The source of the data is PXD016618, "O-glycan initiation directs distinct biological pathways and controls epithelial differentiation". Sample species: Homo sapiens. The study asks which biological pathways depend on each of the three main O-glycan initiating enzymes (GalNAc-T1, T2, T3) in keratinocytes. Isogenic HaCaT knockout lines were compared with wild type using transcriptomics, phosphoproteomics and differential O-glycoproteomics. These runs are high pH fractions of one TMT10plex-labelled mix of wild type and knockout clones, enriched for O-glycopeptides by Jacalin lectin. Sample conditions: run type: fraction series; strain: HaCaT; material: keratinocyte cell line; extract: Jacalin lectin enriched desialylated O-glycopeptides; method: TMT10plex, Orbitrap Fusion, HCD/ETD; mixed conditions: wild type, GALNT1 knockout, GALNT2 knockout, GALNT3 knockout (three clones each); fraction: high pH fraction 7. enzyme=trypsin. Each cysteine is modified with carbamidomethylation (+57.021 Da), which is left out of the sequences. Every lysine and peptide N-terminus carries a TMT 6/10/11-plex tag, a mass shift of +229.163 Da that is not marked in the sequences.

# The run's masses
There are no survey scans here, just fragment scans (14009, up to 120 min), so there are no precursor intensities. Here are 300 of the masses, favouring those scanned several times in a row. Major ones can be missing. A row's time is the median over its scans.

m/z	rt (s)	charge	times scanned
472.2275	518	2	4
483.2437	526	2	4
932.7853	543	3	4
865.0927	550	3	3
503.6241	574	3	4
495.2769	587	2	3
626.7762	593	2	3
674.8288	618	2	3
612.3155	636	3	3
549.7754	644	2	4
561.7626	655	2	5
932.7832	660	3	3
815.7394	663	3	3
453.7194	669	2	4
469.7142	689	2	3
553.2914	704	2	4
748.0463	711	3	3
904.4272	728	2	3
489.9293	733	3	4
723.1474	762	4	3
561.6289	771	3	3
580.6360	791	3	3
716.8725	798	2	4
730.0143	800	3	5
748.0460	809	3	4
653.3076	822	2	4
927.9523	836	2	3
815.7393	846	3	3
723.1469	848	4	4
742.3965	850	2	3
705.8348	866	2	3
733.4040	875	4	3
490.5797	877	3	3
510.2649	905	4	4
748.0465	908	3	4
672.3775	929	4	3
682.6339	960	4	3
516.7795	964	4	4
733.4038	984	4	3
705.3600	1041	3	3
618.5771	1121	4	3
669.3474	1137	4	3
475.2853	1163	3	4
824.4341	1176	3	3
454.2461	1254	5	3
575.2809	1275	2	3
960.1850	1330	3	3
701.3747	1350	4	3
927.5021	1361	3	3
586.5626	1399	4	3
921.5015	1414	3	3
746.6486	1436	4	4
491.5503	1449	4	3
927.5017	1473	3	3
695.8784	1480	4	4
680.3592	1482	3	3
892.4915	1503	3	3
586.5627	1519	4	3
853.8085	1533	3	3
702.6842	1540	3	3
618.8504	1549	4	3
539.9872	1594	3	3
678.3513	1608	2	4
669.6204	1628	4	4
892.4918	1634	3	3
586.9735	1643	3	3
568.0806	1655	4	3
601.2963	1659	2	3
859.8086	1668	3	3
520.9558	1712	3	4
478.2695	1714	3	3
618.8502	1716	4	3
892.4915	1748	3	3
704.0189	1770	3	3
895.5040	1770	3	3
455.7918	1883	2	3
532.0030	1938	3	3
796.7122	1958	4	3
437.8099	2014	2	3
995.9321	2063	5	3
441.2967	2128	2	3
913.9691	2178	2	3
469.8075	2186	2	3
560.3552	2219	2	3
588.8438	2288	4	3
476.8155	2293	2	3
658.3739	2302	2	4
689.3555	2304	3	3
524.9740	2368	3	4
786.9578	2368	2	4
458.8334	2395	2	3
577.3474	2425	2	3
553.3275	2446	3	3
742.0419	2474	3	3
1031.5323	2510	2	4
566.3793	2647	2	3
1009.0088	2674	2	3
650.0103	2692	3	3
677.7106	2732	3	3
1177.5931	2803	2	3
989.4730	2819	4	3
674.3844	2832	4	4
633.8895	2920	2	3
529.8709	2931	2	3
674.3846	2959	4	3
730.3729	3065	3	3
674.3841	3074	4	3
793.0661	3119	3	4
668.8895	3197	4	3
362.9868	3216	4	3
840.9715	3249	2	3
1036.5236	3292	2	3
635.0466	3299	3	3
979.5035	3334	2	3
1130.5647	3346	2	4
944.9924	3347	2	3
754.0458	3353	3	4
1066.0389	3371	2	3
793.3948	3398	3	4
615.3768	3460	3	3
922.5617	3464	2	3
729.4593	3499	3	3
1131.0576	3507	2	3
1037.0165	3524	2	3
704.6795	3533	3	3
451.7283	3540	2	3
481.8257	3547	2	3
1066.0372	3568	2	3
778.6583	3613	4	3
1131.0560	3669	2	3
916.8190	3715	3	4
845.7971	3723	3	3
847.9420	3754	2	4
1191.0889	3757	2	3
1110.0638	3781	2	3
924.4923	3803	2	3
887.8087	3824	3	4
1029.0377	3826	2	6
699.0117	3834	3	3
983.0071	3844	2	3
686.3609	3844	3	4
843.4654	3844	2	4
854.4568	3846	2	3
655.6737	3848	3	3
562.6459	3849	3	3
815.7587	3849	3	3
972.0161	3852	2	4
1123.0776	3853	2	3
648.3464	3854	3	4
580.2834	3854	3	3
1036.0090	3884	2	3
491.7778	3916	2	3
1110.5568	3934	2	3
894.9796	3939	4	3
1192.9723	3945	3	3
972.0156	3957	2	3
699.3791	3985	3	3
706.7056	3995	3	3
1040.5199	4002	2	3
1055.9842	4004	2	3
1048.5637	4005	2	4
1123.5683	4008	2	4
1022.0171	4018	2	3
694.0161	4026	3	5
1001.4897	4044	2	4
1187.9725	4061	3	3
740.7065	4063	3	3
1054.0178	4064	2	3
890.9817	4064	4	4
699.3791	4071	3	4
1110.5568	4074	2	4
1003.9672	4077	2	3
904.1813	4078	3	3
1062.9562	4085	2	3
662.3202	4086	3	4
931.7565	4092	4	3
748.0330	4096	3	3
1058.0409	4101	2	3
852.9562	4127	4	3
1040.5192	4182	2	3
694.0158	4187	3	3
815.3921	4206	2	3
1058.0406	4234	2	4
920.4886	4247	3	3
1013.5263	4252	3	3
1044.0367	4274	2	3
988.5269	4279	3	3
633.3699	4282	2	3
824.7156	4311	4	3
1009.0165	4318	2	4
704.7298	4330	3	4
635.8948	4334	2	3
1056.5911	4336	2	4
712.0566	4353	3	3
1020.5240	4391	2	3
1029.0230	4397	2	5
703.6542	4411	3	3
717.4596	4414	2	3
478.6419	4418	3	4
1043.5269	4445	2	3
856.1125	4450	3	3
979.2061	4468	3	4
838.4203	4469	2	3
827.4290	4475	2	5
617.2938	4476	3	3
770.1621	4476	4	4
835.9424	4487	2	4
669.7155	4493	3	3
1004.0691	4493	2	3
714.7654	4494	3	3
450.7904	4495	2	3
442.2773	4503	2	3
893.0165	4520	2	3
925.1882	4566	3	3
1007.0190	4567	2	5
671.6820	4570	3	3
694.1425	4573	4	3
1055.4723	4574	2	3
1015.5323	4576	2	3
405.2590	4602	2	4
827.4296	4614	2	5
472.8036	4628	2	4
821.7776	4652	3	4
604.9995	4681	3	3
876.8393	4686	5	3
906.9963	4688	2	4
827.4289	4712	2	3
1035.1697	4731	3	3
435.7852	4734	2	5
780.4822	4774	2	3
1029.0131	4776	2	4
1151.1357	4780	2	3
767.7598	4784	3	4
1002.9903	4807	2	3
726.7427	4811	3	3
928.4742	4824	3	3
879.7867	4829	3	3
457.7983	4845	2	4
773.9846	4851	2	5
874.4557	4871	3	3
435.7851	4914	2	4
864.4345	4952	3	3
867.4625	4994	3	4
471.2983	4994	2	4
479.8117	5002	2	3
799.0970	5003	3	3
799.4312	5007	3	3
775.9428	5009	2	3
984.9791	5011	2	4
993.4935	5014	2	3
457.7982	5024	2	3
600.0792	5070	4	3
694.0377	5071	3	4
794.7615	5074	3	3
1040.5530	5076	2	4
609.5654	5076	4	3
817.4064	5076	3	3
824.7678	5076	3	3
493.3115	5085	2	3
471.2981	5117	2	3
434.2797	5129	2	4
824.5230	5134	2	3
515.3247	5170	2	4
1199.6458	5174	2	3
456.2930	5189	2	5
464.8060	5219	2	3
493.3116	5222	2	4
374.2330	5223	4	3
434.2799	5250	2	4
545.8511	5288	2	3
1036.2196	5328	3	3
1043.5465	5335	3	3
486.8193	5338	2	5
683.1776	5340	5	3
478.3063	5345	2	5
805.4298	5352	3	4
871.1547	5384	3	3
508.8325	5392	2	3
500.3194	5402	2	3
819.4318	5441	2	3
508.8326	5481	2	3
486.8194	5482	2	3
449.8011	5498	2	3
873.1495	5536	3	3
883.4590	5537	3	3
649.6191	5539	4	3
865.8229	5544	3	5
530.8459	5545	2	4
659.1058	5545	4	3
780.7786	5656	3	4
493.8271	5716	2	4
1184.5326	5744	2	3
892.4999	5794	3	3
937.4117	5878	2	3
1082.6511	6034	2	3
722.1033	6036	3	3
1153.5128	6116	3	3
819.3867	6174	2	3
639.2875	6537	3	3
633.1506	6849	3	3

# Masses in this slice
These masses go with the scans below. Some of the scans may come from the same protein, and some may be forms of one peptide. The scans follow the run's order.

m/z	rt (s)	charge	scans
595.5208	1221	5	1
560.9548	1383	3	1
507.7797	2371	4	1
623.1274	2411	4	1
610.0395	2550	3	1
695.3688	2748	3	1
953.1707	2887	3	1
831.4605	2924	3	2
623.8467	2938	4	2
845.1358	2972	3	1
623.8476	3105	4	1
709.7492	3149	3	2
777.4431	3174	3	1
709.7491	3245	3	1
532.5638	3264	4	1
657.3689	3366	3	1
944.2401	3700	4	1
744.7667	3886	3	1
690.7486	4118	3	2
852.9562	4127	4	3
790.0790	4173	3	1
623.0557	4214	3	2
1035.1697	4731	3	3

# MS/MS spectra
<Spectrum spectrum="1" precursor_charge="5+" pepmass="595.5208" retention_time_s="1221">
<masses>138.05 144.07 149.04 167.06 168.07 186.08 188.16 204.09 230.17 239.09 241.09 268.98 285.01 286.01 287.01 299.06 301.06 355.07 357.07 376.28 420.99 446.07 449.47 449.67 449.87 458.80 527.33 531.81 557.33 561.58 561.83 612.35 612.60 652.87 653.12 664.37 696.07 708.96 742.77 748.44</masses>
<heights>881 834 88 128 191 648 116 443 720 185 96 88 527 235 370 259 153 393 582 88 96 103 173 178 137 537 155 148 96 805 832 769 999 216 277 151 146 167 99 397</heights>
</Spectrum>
Peak labels: no ion series assigned
Peptide candidates: unassigned

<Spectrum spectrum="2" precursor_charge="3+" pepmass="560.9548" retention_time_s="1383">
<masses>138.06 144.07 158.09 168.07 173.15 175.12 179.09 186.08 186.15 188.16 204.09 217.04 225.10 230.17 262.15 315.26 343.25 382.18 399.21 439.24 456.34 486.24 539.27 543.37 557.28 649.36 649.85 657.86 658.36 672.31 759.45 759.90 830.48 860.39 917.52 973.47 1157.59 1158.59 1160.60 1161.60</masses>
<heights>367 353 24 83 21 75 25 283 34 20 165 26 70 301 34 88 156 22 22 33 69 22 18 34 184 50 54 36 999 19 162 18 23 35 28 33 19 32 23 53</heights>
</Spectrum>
Peak labels: y1 175.12, y2 262.15, y3 399.21, y4 486.24, y5 557.28, y6 672.31, y8 860.39, y9 973.47, b1 343.25, b2 456.34, b3 543.37, b5 759.45, b6 830.48, b7 917.52, y1-NH3 158.09, y3-NH3 382.18, y5-H2O 539.27, a1 315.26, oxonium HexNAc fragment 138.06, oxonium HexNAc fragment 144.07, oxonium HexNAc-2H2O 168.07, oxonium HexNAc-H2O 186.08, oxonium HexNAc 204.09, Y0 3+ 439.24, Y0 2+ 658.36, Y1 2+ 759.90, int SH 225.10, cleaved tag 230.17
Peptide candidates:
1. LLSTDASHSR plus O-linked sugar of composition HexNAc1Hex1 (+365.132 Da), site not determined (90%)

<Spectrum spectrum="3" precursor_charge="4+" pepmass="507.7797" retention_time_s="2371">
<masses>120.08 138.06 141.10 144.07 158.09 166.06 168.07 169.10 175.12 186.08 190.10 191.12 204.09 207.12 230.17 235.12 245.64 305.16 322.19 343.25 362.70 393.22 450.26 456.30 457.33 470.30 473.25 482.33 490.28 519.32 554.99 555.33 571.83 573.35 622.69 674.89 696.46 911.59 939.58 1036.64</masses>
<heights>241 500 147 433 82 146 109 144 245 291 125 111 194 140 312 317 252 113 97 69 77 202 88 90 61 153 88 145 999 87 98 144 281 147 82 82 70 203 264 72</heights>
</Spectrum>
Peak labels: y1 175.12, y2 322.19, y3 393.22, y4 490.28, y4 2+ 245.64, y6 2+ 362.70, b1 343.25, b6 939.58, b6 2+ 470.30, b7 1036.64, y1-NH3 158.09, y2-NH3 305.16, y4-NH3 473.25, b2-NH3 482.33, b4-NH3 696.46, a6 911.59, oxonium HexNAc fragment 138.06, oxonium HexNAc fragment 144.07, oxonium HexNAc-2H2O 168.07, oxonium HexNAc-H2O 186.08, oxonium HexNAc 204.09, Y0 3+ 554.99, Y1 3+ 622.69, int PA-CO 141.10, int PA 169.10, int PH-CO 207.12, int PH 235.12, F immonium 120.08, cleaved tag 230.17, Y0 3+ isotope 555.33
Peptide candidates:
1. LRLT[+365.1322]PEPHPAFR (90%)

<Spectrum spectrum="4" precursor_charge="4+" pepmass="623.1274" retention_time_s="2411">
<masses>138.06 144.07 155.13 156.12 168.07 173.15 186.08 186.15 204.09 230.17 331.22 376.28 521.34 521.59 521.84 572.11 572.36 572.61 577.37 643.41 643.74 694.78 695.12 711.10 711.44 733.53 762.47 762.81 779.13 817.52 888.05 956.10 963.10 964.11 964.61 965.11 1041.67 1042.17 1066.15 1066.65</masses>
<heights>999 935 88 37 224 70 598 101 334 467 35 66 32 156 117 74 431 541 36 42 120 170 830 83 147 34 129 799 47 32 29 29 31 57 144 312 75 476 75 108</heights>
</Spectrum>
Peak labels: y1 376.28, y2 733.53, y6 2+ 577.37, b1 331.22, b3 817.52, oxonium HexNAc fragment 138.06, oxonium HexNAc fragment 144.07, oxonium HexNAc-2H2O 168.07, oxonium HexNAc-H2O 186.08, oxonium HexNAc 204.09, Y0 4+ 521.59, Y1 4+ 572.36, Y0 3+ 695.12, Y1 3+ 762.81, Y0 2+ 1042.17, cleaved tag 230.17, Y0 4+ isotope 521.84, Y1 4+ isotope 572.61
Peptide candidates:
1. TKELGYTVKK, carrying O-linked sugar of composition HexNAc2 (+406.159 Da) at an undetermined site (90%)

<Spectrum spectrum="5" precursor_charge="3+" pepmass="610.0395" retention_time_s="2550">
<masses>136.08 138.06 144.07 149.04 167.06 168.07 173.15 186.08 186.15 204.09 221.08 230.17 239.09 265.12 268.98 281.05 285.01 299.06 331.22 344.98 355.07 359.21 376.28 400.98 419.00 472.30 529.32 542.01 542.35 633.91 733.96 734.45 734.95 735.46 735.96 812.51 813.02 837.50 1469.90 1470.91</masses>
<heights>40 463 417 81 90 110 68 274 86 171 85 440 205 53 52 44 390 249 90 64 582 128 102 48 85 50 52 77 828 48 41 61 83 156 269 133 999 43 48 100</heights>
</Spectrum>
Peak labels: y1 376.28, y7 2+ 633.91, b1 359.21, b2 472.30, b3 529.32, a1 331.22, oxonium HexNAc fragment 138.06, oxonium HexNAc fragment 144.07, oxonium HexNAc-2H2O 168.07, oxonium HexNAc-H2O 186.08, oxonium HexNAc 204.09, Y0 3+ 542.35, Y0 2+ 813.02, Y immonium 136.08, cleaved tag 230.17
Peptide candidates:
1. ELGYT[+203.0794]VKK (90%)

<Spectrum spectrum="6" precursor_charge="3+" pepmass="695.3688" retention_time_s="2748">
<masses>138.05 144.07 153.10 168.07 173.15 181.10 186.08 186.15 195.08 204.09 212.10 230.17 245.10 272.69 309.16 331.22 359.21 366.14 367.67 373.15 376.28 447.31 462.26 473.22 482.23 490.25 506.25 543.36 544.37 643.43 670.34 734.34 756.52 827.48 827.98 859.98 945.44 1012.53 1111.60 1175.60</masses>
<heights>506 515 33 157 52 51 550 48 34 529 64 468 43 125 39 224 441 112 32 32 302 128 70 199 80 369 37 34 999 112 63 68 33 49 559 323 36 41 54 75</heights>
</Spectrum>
Peak labels: y1 376.28, y2 447.31, y3 544.37, y3 2+ 272.69, y4 643.43, y5 756.52, b1 359.21, b2 490.25, b4 734.34, b8 1175.60, b4-CH4SO 670.34, b6-H2O 945.44, b7-CH4SO 1012.53, b8-CH4SO 1111.60, a1 331.22, a2 462.26, oxonium HexNAc fragment 138.05, oxonium HexNAc fragment 144.07, oxonium HexNAc-2H2O 168.07, oxonium HexNAc-H2O 186.08, oxonium HexNAc 204.09, oxonium HexHexNAc 366.14, Y0 2+ 859.98, int PM[+15.9949] 245.10, int PM[+15.9949]Q 373.15, cleaved tag 230.17
Peptide candidates:
1. EMPM[+15.9949]QT[+365.1322]LVPAK (90%)

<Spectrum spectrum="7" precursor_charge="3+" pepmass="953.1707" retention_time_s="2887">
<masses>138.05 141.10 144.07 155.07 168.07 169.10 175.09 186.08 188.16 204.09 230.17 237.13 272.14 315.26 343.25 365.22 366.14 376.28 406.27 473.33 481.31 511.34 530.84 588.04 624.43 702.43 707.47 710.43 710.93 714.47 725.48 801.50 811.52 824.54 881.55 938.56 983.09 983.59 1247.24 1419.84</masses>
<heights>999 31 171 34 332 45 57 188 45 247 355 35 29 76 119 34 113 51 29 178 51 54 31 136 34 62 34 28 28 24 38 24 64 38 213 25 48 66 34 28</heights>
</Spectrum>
Peak labels: y1 376.28, y2 473.33, y4 702.43, y5 801.50, y6 938.56, y11 1419.84, y11 2+ 710.43, b1 343.25, b3 511.34, b4 624.43, b5 725.48, b6 824.54, b7 2+ 481.31, b8 2+ 530.84, b5-H2O 707.47, a1 315.26, oxonium HexNAc fragment 138.05, oxonium HexNAc fragment 144.07, oxonium HexNAc-2H2O 168.07, oxonium HexNAc-H2O 186.08, oxonium HexNAc 204.09, oxonium HexHexNAc 366.14, Y0 3+ 588.04, Y0 2+ 881.55, Y1 2+ 983.09, int PA-CO 141.10, int PA 169.10, int VH 237.13, cleaved tag 230.17, y11 2+ isotope 710.93, Y1 2+ isotope 983.59
Peptide candidates:
1. LPALTVHVTQPK with O-linked sugar of composition HexNAc3Hex3 (+1095.397 Da) (unlocalised) (90%)

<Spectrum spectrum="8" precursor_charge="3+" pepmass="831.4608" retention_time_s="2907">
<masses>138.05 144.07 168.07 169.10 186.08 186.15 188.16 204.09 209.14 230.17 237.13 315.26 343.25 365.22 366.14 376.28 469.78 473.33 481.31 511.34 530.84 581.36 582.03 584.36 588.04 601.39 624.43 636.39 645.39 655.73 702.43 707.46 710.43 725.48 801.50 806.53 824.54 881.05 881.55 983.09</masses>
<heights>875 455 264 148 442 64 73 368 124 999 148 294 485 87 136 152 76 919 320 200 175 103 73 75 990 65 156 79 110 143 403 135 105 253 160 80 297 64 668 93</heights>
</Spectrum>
Peak labels: y1 376.28, y2 473.33, y3 601.39, y4 702.43, y5 801.50, y6 2+ 469.78, y11 2+ 710.43, b1 343.25, b3 511.34, b4 624.43, b5 725.48, b6 824.54, b7 2+ 481.31, b8 2+ 530.84, b9 2+ 581.36, b10 2+ 645.39, y3-NH3 584.36, b5-H2O 707.46, b6-H2O 806.53, b10-H2O 2+ 636.39, a1 315.26, oxonium HexNAc fragment 138.05, oxonium HexNAc fragment 144.07, oxonium HexNAc-2H2O 168.07, oxonium HexNAc-H2O 186.08, oxonium HexNAc 204.09, oxonium HexHexNAc 366.14, Y0 3+ 588.04, Y1 3+ 655.73, Y0 2+ 881.55, Y1 2+ 983.09, int PA 169.10, int VH-CO 209.14, int VH 237.13, cleaved tag 230.17
Peptide candidates:
1. LPALTVHVTQPK + O-linked sugar of composition HexNAc2Hex2 (+730.264 Da) (site open) (90%)

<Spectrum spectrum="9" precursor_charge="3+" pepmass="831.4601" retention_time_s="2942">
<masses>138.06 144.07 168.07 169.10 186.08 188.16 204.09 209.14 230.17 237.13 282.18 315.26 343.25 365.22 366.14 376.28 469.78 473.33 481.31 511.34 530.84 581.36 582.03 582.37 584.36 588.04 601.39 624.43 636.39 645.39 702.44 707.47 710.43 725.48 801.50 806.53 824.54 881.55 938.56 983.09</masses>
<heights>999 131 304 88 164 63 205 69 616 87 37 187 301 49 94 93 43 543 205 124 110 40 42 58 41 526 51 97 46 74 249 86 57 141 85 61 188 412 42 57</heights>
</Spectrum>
Peak labels: y1 376.28, y2 473.33, y3 601.39, y4 702.44, y5 801.50, y6 938.56, y6 2+ 469.78, y11 2+ 710.43, b1 343.25, b3 511.34, b4 624.43, b5 725.48, b6 824.54, b7 2+ 481.31, b8 2+ 530.84, b9 2+ 581.36, b10 2+ 645.39, y3-NH3 584.36, b5-H2O 707.47, b6-H2O 806.53, b10-H2O 2+ 636.39, a1 315.26, oxonium HexNAc fragment 138.06, oxonium HexNAc fragment 144.07, oxonium HexNAc-2H2O 168.07, oxonium HexNAc-H2O 186.08, oxonium HexNAc 204.09, oxonium HexHexNAc 366.14, Y0 3+ 588.04, Y0 2+ 881.55, Y1 2+ 983.09, int PA 169.10, int VH-CO 209.14, int VH 237.13, int PAL 282.18, cleaved tag 230.17
Peptide candidates:
1. LPALTVHVTQPK + O-linked sugar of composition HexNAc2Hex2 (+730.264 Da) (site open) (90%)

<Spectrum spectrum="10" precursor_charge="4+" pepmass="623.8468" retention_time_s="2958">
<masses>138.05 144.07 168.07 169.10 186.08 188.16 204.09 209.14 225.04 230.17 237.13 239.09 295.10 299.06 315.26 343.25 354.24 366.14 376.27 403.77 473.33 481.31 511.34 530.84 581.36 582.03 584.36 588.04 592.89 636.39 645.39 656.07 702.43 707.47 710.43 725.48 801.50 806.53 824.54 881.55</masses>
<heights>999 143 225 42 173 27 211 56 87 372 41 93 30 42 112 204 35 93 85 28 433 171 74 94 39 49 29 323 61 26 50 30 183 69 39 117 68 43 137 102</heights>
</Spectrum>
Peak labels: y1 376.27, y2 473.33, y4 702.43, y5 801.50, y11 2+ 710.43, b1 343.25, b3 511.34, b5 725.48, b6 824.54, b7 2+ 481.31, b8 2+ 530.84, b9 2+ 581.36, b10 2+ 645.39, y3-NH3 584.36, b5-H2O 707.47, b6-H2O 806.53, b10-H2O 2+ 636.39, a1 315.26, oxonium HexNAc fragment 138.05, oxonium HexNAc fragment 144.07, oxonium HexNAc-2H2O 168.07, oxonium HexNAc-H2O 186.08, oxonium HexNAc 204.09, oxonium HexHexNAc 366.14, Y0 3+ 588.04, Y0 2+ 881.55, int PA 169.10, int VH-CO 209.14, int VH 237.13, cleaved tag 230.17
Peptide candidates:
1. LPALTVHVTQPK and O-linked sugar of composition HexNAc2Hex2 (+730.264 Da), position not fixed by the fragments (90%)

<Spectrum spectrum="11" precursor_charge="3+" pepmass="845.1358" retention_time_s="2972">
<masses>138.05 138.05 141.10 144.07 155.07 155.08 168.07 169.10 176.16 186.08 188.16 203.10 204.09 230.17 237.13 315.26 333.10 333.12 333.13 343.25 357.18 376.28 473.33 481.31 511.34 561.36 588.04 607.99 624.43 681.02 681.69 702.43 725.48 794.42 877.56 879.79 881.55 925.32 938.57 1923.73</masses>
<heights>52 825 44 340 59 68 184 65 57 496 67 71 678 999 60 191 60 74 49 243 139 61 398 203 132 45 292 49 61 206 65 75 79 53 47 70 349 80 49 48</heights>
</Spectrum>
Peak labels: y1 376.28, y2 473.33, y4 702.43, y6 938.57, b1 343.25, b3 511.34, b4 624.43, b5 725.48, b7 2+ 481.31, a1 315.26, oxonium HexNAc fragment 138.05, oxonium HexNAc fragment 144.07, oxonium HexNAc-2H2O 168.07, oxonium HexNAc-H2O 186.08, oxonium HexNAc 204.09, Y0 3+ 588.04, Y0 2+ 881.55, int PA-CO 141.10, int PA 169.10, int VH 237.13, cleaved tag 230.17
Peptide candidates:
1. LPALTVHVTQPK with O-linked sugar of composition HexNAc3Hex1 (+771.291 Da); the site is not settled (90%)

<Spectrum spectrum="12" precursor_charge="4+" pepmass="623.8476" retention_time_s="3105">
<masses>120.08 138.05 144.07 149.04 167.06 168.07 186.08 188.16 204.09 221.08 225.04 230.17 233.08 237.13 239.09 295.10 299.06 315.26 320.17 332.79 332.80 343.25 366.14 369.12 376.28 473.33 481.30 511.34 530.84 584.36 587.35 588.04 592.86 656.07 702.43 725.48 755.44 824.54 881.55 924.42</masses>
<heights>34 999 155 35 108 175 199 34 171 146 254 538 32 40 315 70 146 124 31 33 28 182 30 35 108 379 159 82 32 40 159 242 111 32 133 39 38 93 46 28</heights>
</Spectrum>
Peak labels: y1 376.28, y2 473.33, y4 702.43, b1 343.25, b3 511.34, b5 725.48, b6 824.54, b7 2+ 481.30, b8 2+ 530.84, y3-NH3 584.36, a1 315.26, oxonium HexNAc fragment 138.05, oxonium HexNAc fragment 144.07, oxonium HexNAc-2H2O 168.07, oxonium HexNAc-H2O 186.08, oxonium HexNAc 204.09, oxonium HexHexNAc 366.14, Y0 3+ 588.04, Y0 2+ 881.55, int VH 237.13, cleaved tag 230.17
Peptide candidates:
1. LPALTVHVTQPK plus O-linked sugar of composition HexNAc2Hex2 (+730.264 Da), site not determined (90%)

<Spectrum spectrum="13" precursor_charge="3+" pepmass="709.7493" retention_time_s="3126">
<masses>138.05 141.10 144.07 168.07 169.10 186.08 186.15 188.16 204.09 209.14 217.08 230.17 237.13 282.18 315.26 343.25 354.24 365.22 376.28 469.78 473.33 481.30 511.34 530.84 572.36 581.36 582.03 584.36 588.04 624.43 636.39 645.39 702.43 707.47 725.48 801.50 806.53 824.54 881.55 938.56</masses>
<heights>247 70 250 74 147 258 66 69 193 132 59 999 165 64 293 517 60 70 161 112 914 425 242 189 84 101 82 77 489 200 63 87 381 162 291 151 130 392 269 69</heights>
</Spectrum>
Peak labels: y1 376.28, y2 473.33, y4 702.43, y5 801.50, y6 938.56, y6 2+ 469.78, b1 343.25, b3 511.34, b4 624.43, b5 725.48, b6 824.54, b7 2+ 481.30, b8 2+ 530.84, b9 2+ 581.36, b10 2+ 645.39, y3-NH3 584.36, b5-H2O 707.47, b6-H2O 806.53, b9-H2O 2+ 572.36, b10-H2O 2+ 636.39, a1 315.26, oxonium HexNAc fragment 138.05, oxonium HexNAc fragment 144.07, oxonium HexNAc-2H2O 168.07, oxonium HexNAc-H2O 186.08, oxonium HexNAc 204.09, Y0 3+ 588.04, Y0 2+ 881.55, int PA-CO 141.10, int PA 169.10, int VH-CO 209.14, int VH 237.13, int PAL 282.18, cleaved tag 230.17
Peptide candidates:
1. LPALTVHVTQPK plus O-linked sugar of composition HexNAc1Hex1 (+365.132 Da), site not determined (90%)

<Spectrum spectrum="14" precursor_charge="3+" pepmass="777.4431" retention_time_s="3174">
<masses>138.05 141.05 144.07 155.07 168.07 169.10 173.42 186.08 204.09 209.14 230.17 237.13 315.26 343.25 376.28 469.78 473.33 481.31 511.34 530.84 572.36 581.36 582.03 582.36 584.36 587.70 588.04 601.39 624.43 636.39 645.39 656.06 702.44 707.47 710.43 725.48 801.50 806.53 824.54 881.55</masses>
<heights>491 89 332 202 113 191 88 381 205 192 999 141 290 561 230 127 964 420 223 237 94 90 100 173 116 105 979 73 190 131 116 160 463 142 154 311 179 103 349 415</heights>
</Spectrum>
Peak labels: y1 376.28, y2 473.33, y3 601.39, y4 702.44, y5 801.50, y6 2+ 469.78, y11 2+ 710.43, b1 343.25, b3 511.34, b4 624.43, b5 725.48, b6 824.54, b7 2+ 481.31, b8 2+ 530.84, b9 2+ 581.36, b10 2+ 645.39, y3-NH3 584.36, b5-H2O 707.47, b6-H2O 806.53, b9-H2O 2+ 572.36, b10-H2O 2+ 636.39, a1 315.26, oxonium HexNAc fragment 138.05, oxonium HexNAc fragment 144.07, oxonium HexNAc-2H2O 168.07, oxonium HexNAc-H2O 186.08, oxonium HexNAc 204.09, Y0 3+ 588.04, Y0 2+ 881.55, int PA 169.10, int VH-CO 209.14, int VH 237.13, cleaved tag 230.17
Peptide candidates:
1. LPALTVHVTQPK plus O-linked sugar of composition HexNAc2Hex1 (+568.212 Da), site not determined (90%)

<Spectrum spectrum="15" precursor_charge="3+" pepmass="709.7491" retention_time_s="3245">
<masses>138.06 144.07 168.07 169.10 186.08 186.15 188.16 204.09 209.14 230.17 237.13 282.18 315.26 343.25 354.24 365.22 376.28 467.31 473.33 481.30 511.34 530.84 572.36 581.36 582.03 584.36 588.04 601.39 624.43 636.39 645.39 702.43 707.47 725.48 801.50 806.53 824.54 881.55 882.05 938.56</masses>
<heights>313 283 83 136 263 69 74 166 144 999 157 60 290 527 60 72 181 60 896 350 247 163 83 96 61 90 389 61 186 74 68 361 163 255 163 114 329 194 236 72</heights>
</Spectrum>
Peak labels: y1 376.28, y2 473.33, y3 601.39, y4 702.43, y5 801.50, y6 938.56, b1 343.25, b3 511.34, b4 624.43, b5 725.48, b6 824.54, b7 2+ 481.30, b8 2+ 530.84, b9 2+ 581.36, b10 2+ 645.39, y3-NH3 584.36, b5-H2O 707.47, b6-H2O 806.53, b9-H2O 2+ 572.36, b10-H2O 2+ 636.39, a1 315.26, oxonium HexNAc fragment 138.06, oxonium HexNAc fragment 144.07, oxonium HexNAc-2H2O 168.07, oxonium HexNAc-H2O 186.08, oxonium HexNAc 204.09, Y0 3+ 588.04, Y0 2+ 881.55, int PA 169.10, int VH-CO 209.14, int VH 237.13, int PAL 282.18, cleaved tag 230.17, Y0 2+ isotope 882.05
Peptide candidates:
1. LPALTVHVTQPK plus O-linked sugar of composition HexNAc1Hex1 (+365.132 Da), site not determined (90%)

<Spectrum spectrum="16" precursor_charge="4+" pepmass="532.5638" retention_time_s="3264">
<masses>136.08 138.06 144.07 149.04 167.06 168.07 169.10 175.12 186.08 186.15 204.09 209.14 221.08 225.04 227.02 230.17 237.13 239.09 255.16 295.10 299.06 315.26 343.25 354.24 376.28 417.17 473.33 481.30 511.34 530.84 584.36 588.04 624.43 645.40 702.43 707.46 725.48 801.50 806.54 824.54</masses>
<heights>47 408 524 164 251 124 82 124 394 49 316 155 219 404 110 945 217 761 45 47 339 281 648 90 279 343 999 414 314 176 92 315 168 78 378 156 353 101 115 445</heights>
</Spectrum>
Peak labels: y1 376.28, y2 473.33, y4 702.43, y5 801.50, b1 343.25, b3 511.34, b4 624.43, b5 725.48, b6 824.54, b7 2+ 481.30, b8 2+ 530.84, b10 2+ 645.40, y3-NH3 584.36, b5-H2O 707.46, b6-H2O 806.54, a1 315.26, oxonium HexNAc fragment 138.06, oxonium HexNAc fragment 144.07, oxonium HexNAc-2H2O 168.07, oxonium HexNAc-H2O 186.08, oxonium HexNAc 204.09, Y0 3+ 588.04, int PA 169.10, int VH-CO 209.14, int VH 237.13, cleaved tag 230.17
Peptide candidates:
1. LPALTVHVTQPK with O-linked sugar of composition HexNAc1Hex1 (+365.132 Da) (unlocalised) (90%)

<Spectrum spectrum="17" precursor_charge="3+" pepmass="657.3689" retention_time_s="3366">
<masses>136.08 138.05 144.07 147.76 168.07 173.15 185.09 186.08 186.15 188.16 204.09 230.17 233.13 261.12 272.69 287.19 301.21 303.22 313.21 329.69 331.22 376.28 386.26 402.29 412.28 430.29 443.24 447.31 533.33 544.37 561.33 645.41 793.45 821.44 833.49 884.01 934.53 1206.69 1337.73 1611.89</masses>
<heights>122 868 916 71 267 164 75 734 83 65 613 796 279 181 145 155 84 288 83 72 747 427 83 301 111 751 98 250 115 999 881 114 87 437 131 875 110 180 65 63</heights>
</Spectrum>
Peak labels: y1 376.28, y2 447.31, y3 544.37, y3 2+ 272.69, y4 645.41, y6 833.49, y9 1206.69, y10 1337.73, b1 331.22, b2 430.29, b3 561.33, b5 821.44, b6 934.53, b2-H2O 412.28, a1 303.22, a2 402.29, a3 533.33, a5 793.45, oxonium HexNAc fragment 138.05, oxonium HexNAc fragment 144.07, oxonium HexNAc-2H2O 168.07, oxonium HexNAc-H2O 186.08, oxonium HexNAc 204.09, Y0 2+ 884.01, int PY-CO 233.13, int PY 261.12, Y immonium 136.08, cleaved tag 230.17
Peptide candidates:
1. TVMPYISTTPAK, carrying O-linked sugar of composition HexNAc1 (+203.079 Da) at an undetermined site (90%)

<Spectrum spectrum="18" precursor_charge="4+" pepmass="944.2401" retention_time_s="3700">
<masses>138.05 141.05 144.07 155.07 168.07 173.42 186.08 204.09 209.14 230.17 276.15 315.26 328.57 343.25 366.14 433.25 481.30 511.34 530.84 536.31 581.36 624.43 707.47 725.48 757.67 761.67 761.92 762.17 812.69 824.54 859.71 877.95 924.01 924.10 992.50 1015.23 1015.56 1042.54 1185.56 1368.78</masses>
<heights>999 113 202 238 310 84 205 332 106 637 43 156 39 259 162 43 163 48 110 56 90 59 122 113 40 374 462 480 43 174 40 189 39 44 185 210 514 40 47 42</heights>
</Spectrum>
Peak labels: y2 536.31, y8 1185.56, y11 2+ 877.95, y13 2+ 992.50, b1 343.25, b3 511.34, b4 624.43, b5 725.48, b6 824.54, b7 2+ 481.30, b8 2+ 530.84, b9 2+ 581.36, b5-H2O 707.47, a1 315.26, oxonium HexNAc fragment 138.05, oxonium HexNAc fragment 144.07, oxonium HexNAc-2H2O 168.07, oxonium HexNAc-H2O 186.08, oxonium HexNAc 204.09, oxonium HexHexNAc 366.14, Y0 4+ 761.67, Y0 3+ 1015.23, cleaved tag 230.17, Y0 4+ isotope 761.92, Y0 4+ 2nd isotope 762.17, Y0 3+ isotope 1015.56
Peptide candidates:
1. LPALTVHVTQPKDGGFCEVCK with O-linked sugar of composition HexNAc2Hex2 (+730.264 Da); the site is not settled (90%)

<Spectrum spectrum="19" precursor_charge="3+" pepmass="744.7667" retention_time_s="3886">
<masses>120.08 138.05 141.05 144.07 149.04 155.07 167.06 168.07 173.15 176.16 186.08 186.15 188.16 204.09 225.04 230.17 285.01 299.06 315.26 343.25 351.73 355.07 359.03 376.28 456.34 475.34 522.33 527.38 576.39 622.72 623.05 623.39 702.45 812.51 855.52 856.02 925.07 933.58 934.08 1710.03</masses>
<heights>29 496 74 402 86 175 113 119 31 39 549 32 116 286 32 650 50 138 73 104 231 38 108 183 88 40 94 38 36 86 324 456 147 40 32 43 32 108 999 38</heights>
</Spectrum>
Peak labels: y1 376.28, y2 475.34, y3 576.39, b2 702.45, b2 2+ 351.73, b5 2+ 522.33, oxonium HexNAc fragment 138.05, oxonium HexNAc fragment 144.07, oxonium HexNAc-2H2O 168.07, oxonium HexNAc-H2O 186.08, oxonium HexNAc 204.09, Y0 3+ 623.05, Y0 2+ 934.08, F immonium 120.08, cleaved tag 230.17, Y0 3+ isotope 623.39
Peptide candidates:
1. KDVLETFTVK plus O-linked sugar of composition HexNAc1Hex1 (+365.132 Da), site not determined (90%)

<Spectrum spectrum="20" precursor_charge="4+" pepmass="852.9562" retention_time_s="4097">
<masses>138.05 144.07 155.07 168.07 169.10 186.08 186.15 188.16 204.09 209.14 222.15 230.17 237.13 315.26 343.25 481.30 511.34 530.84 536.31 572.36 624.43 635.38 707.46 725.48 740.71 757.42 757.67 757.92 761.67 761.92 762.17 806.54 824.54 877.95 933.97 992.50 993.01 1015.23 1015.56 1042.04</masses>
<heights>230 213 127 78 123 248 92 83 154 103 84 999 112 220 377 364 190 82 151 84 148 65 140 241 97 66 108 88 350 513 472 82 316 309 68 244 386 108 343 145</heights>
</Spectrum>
Peak labels: y2 536.31, y3 635.38, y11 2+ 877.95, y13 2+ 992.50, y14 2+ 1042.04, y15 3+ 740.71, b1 343.25, b3 511.34, b4 624.43, b5 725.48, b6 824.54, b7 2+ 481.30, b8 2+ 530.84, b5-H2O 707.46, b6-H2O 806.54, b9-H2O 2+ 572.36, a1 315.26, oxonium HexNAc fragment 138.05, oxonium HexNAc fragment 144.07, oxonium HexNAc-2H2O 168.07, oxonium HexNAc-H2O 186.08, oxonium HexNAc 204.09, Y0 4+ 761.67, Y0 3+ 1015.23, int PA 169.10, int VH-CO 209.14, int VH 237.13, cleaved tag 230.17, Y0 4+ isotope 761.92, Y0 4+ 2nd isotope 762.17, y13 2+ isotope 993.01, Y0 3+ isotope 1015.56
Peptide candidates:
1. LPALTVHVTQPKDGGFCEVCK and O-linked sugar of composition HexNAc1Hex1 (+365.132 Da), position not fixed by the fragments (90%)

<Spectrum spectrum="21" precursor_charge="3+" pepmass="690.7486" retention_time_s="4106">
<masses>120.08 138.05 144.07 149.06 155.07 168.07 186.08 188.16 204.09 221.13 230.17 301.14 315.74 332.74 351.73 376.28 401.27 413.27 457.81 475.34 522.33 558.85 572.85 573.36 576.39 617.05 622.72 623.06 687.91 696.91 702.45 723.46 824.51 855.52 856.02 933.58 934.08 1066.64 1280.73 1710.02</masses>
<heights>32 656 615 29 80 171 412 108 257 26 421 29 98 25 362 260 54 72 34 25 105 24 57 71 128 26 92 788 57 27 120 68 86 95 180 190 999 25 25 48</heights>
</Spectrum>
Peak labels: y1 376.28, y2 475.34, y3 576.39, y4 723.46, y5 824.51, y7 1066.64, y9 1280.73, b2 702.45, b2 2+ 351.73, b3 2+ 401.27, b4 2+ 457.81, b5 2+ 522.33, b6 2+ 572.85, b8 2+ 696.91, b8-H2O 2+ 687.91, oxonium HexNAc fragment 138.05, oxonium HexNAc fragment 144.07, oxonium HexNAc-2H2O 168.07, oxonium HexNAc-H2O 186.08, oxonium HexNAc 204.09, Y0 3+ 623.06, Y0 2+ 934.08, F immonium 120.08, cleaved tag 230.17, b6 2+ isotope 573.36
Peptide candidates:
1. KDVLETFTVK and O-linked sugar of composition HexNAc1 (+203.079 Da), position not fixed by the fragments (90%)

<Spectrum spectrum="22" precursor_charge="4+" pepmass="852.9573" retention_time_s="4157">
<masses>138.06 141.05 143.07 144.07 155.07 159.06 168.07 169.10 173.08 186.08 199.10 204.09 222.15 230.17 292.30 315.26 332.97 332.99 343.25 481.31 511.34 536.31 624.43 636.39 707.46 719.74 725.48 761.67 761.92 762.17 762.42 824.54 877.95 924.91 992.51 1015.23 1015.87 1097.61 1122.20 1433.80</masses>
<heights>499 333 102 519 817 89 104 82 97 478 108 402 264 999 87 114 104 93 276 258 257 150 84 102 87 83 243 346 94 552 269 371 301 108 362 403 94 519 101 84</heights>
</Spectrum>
Peak labels: y2 536.31, y11 2+ 877.95, y13 2+ 992.51, b1 343.25, b3 511.34, b4 624.43, b5 725.48, b6 824.54, b7 2+ 481.31, b5-H2O 707.46, b10-H2O 2+ 636.39, a1 315.26, oxonium HexNAc fragment 138.06, oxonium HexNAc fragment 144.07, oxonium HexNAc-2H2O 168.07, oxonium HexNAc-H2O 186.08, oxonium HexNAc 204.09, Y0 4+ 761.67, Y0 3+ 1015.23, int PA 169.10, cleaved tag 230.17, Y0 4+ isotope 761.92
Peptide candidates:
1. LPALTVHVTQPKDGGFCEVCK and O-linked sugar of composition HexNAc1Hex1 (+365.132 Da), position not fixed by the fragments (90%)

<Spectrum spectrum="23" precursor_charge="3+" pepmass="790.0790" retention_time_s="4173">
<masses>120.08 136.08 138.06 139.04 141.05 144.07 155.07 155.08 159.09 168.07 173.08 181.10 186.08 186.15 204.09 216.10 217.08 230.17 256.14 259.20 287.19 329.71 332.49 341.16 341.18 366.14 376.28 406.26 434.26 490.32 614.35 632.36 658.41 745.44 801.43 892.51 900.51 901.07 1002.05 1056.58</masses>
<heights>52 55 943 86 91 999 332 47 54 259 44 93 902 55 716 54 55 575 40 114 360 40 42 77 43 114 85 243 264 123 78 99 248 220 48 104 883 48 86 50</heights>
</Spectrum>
Peak labels: y1 376.28, y2 490.32, y4 658.41, y4 2+ 329.71, y6 892.51, b1 287.19, b2 434.26, b4 632.36, b5 745.44, b4-H2O 614.35, a1 259.20, a2 406.26, oxonium HexNAc fragment 138.06, oxonium HexNAc fragment 144.07, oxonium HexNAc-2H2O 168.07, oxonium HexNAc-H2O 186.08, oxonium HexNAc 204.09, oxonium HexHexNAc 366.14, Y0 2+ 900.51, Y1 2+ 1002.05, F immonium 120.08, Y immonium 136.08, cleaved tag 230.17
Peptide candidates:
1. GFPTIYFSPANK with O-linked sugar of composition HexNAc2Hex1 (+568.212 Da) (unlocalised) (90%)

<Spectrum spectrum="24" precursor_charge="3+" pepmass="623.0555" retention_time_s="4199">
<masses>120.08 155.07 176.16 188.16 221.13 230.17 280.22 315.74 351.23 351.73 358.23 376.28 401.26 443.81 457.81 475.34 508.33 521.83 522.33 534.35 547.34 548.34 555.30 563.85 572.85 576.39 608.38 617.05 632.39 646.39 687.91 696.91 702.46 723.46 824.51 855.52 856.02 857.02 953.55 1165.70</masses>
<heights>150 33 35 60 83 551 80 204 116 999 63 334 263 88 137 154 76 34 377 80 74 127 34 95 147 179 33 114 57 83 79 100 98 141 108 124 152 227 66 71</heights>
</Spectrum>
Peak labels: y1 376.28, y2 475.34, y3 576.39, y4 723.46, y5 824.51, y6 953.55, y8 1165.70, b2 702.46, b2 2+ 351.73, b3 2+ 401.26, b4 2+ 457.81, b5 2+ 522.33, b6 2+ 572.85, b7 2+ 646.39, b8 2+ 696.91, b6-H2O 2+ 563.85, b8-H2O 2+ 687.91, prec-H2O 3+ 617.05, F immonium 120.08, cleaved tag 230.17
Peptide candidates:
1. KDVLETFTVK (99%)

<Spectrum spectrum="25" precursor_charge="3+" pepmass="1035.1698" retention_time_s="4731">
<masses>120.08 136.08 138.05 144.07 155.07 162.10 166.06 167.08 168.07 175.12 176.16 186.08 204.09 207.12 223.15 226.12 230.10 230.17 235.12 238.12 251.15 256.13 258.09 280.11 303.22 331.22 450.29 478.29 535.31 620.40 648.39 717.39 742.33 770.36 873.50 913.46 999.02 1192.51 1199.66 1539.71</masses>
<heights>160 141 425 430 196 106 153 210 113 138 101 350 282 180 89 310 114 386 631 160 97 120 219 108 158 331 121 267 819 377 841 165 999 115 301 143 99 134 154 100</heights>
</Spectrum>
Peak labels: y1 175.12, y5 742.33, y9 1192.51, y12 1539.71, y12 2+ 770.36, b1 331.22, b2 478.29, b3 535.31, b4 648.39, b6 873.50, b10 1199.66, b12 2+ 717.39, b17 2+ 999.02, a1 303.22, a2 450.29, a4 620.40, oxonium HexNAc fragment 138.05, oxonium HexNAc fragment 144.07, oxonium HexNAc-2H2O 168.07, oxonium HexNAc-H2O 186.08, oxonium HexNAc 204.09, Y0 3+ 913.46, int PH-CO 207.12, int HL-CO 223.15, int PQ 226.12, int PC-CO 230.10, int PH 235.12, int PSA-H2O 238.12, int HL 251.15, int PSA 256.13, int PC 258.09, F immonium 120.08, Y immonium 136.08, cleaved tag 230.17
Peptide candidates:
1. TFGIPQPSAAPHLSTFDPCFYR with O-linked sugar of composition HexNAc1Hex1 (+365.132 Da); the site is not settled (90%)

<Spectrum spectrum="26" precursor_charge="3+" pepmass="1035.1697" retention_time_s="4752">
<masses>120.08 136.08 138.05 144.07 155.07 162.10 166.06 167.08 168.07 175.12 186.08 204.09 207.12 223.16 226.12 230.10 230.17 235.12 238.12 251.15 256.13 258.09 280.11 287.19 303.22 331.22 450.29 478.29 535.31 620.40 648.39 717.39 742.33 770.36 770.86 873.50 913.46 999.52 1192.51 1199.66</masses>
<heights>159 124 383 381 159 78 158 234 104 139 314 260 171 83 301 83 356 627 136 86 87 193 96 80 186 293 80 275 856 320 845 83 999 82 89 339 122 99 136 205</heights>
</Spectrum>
Peak labels: y1 175.12, y5 742.33, y9 1192.51, y12 2+ 770.36, b1 331.22, b2 478.29, b3 535.31, b4 648.39, b6 873.50, b10 1199.66, b12 2+ 717.39, a1 303.22, a2 450.29, a4 620.40, oxonium HexNAc fragment 138.05, oxonium HexNAc fragment 144.07, oxonium HexNAc-2H2O 168.07, oxonium HexNAc-H2O 186.08, oxonium HexNAc 204.09, Y0 3+ 913.46, int PH-CO 207.12, int HL-CO 223.16, int PQ 226.12, int PC-CO 230.10, int PH 235.12, int PSA-H2O 238.12, int HL 251.15, int PSA 256.13, int PC 258.09, F immonium 120.08, Y immonium 136.08, cleaved tag 230.17, y12 2+ isotope 770.86
Peptide candidates:
1. TFGIPQPSAAPHLSTFDPCFYR plus O-linked sugar of composition HexNAc1Hex1 (+365.132 Da), site not determined (90%)

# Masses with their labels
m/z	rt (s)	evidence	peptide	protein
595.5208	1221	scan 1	unknown	-
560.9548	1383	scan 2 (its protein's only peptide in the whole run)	LLSTDASHSR + O-linked sugar of composition HexNAc1Hex1 (+365.132 Da) (site open)	COL17A1 (rests on one peptide)
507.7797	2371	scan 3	LRLT[+365.1322]PEPHPAFR	B3GNT9
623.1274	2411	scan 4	TKELGYTVKK, carrying O-linked sugar of composition HexNAc2 (+406.159 Da) at an undetermined site	LRPAP1
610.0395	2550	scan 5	ELGYT[+203.0794]VKK	LRPAP1
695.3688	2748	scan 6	EMPM[+15.9949]QT[+365.1322]LVPAK	PSAP
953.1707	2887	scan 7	LPALTVHVTQPK, carrying O-linked sugar of composition HexNAc3Hex3 (+1095.397 Da) at an undetermined site	PSAP
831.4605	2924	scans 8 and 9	LPALTVHVTQPK and O-linked sugar of composition HexNAc2Hex2 (+730.264 Da), position not fixed by the fragments	PSAP
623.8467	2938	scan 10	LPALTVHVTQPK + O-linked sugar of composition HexNAc2Hex2 (+730.264 Da) (site open)	PSAP
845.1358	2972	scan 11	LPALTVHVTQPK + O-linked sugar of composition HexNAc3Hex1 (+771.291 Da) (site open)	PSAP
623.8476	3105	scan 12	LPALTVHVTQPK plus O-linked sugar of composition HexNAc2Hex2 (+730.264 Da), site not determined	PSAP
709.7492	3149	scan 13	LPALTVHVTQPK and O-linked sugar of composition HexNAc1Hex1 (+365.132 Da), position not fixed by the fragments	PSAP
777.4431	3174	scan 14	LPALTVHVTQPK plus O-linked sugar of composition HexNAc2Hex1 (+568.212 Da), site not determined	PSAP
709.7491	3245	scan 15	LPALTVHVTQPK plus O-linked sugar of composition HexNAc1Hex1 (+365.132 Da), site not determined	PSAP
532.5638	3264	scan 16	LPALTVHVTQPK plus O-linked sugar of composition HexNAc1Hex1 (+365.132 Da), site not determined	PSAP
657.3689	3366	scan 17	TVMPYISTTPAK with O-linked sugar of composition HexNAc1 (+203.079 Da); the site is not settled	ITGB1
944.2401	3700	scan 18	LPALTVHVTQPKDGGFCEVCK plus O-linked sugar of composition HexNAc2Hex2 (+730.264 Da), site not determined	PSAP
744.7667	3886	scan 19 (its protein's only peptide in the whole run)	KDVLETFTVK + O-linked sugar of composition HexNAc1Hex1 (+365.132 Da) (site open)	CD9 (rests on one peptide)
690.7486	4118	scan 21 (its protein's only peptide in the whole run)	KDVLETFTVK + O-linked sugar of composition HexNAc1 (+203.079 Da) (site open)	CD9 (rests on one peptide)
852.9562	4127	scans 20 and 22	LPALTVHVTQPKDGGFCEVCK, carrying O-linked sugar of composition HexNAc1Hex1 (+365.132 Da) at an undetermined site	PSAP
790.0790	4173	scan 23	GFPTIYFSPANK with O-linked sugar of composition HexNAc2Hex1 (+568.212 Da); the site is not settled	PDIA3
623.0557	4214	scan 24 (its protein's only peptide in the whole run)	KDVLETFTVK	CD9 (rests on one peptide)
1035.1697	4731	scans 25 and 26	TFGIPQPSAAPHLSTFDPCFYR, carrying O-linked sugar of composition HexNAc1Hex1 (+365.132 Da) at an undetermined site	B3GNT9

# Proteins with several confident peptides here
- Scans 3, 25 and 26: 2 peptides of UDP-GlcNAc:betaGal beta-1,3-N-acetylglucosaminyltransferase 9 (B3GNT9, Q6UX72). These scans cover residues 326-359 of its 402 residues.
- Scans 4 and 5: 2 peptides of Alpha-2-macroglobulin receptor-associated protein (LRPAP1, P30533). These scans cover residues 331-340 of its 357 residues.
- Scans 6, 7, 8, 9, 10, 11, 12, 13, 14, 15, 16, 18, 20 and 22: 3 peptides of Prosaposin (PSAP, P07602). These scans cover residues 276-286 and 393-413 of its 524 residues.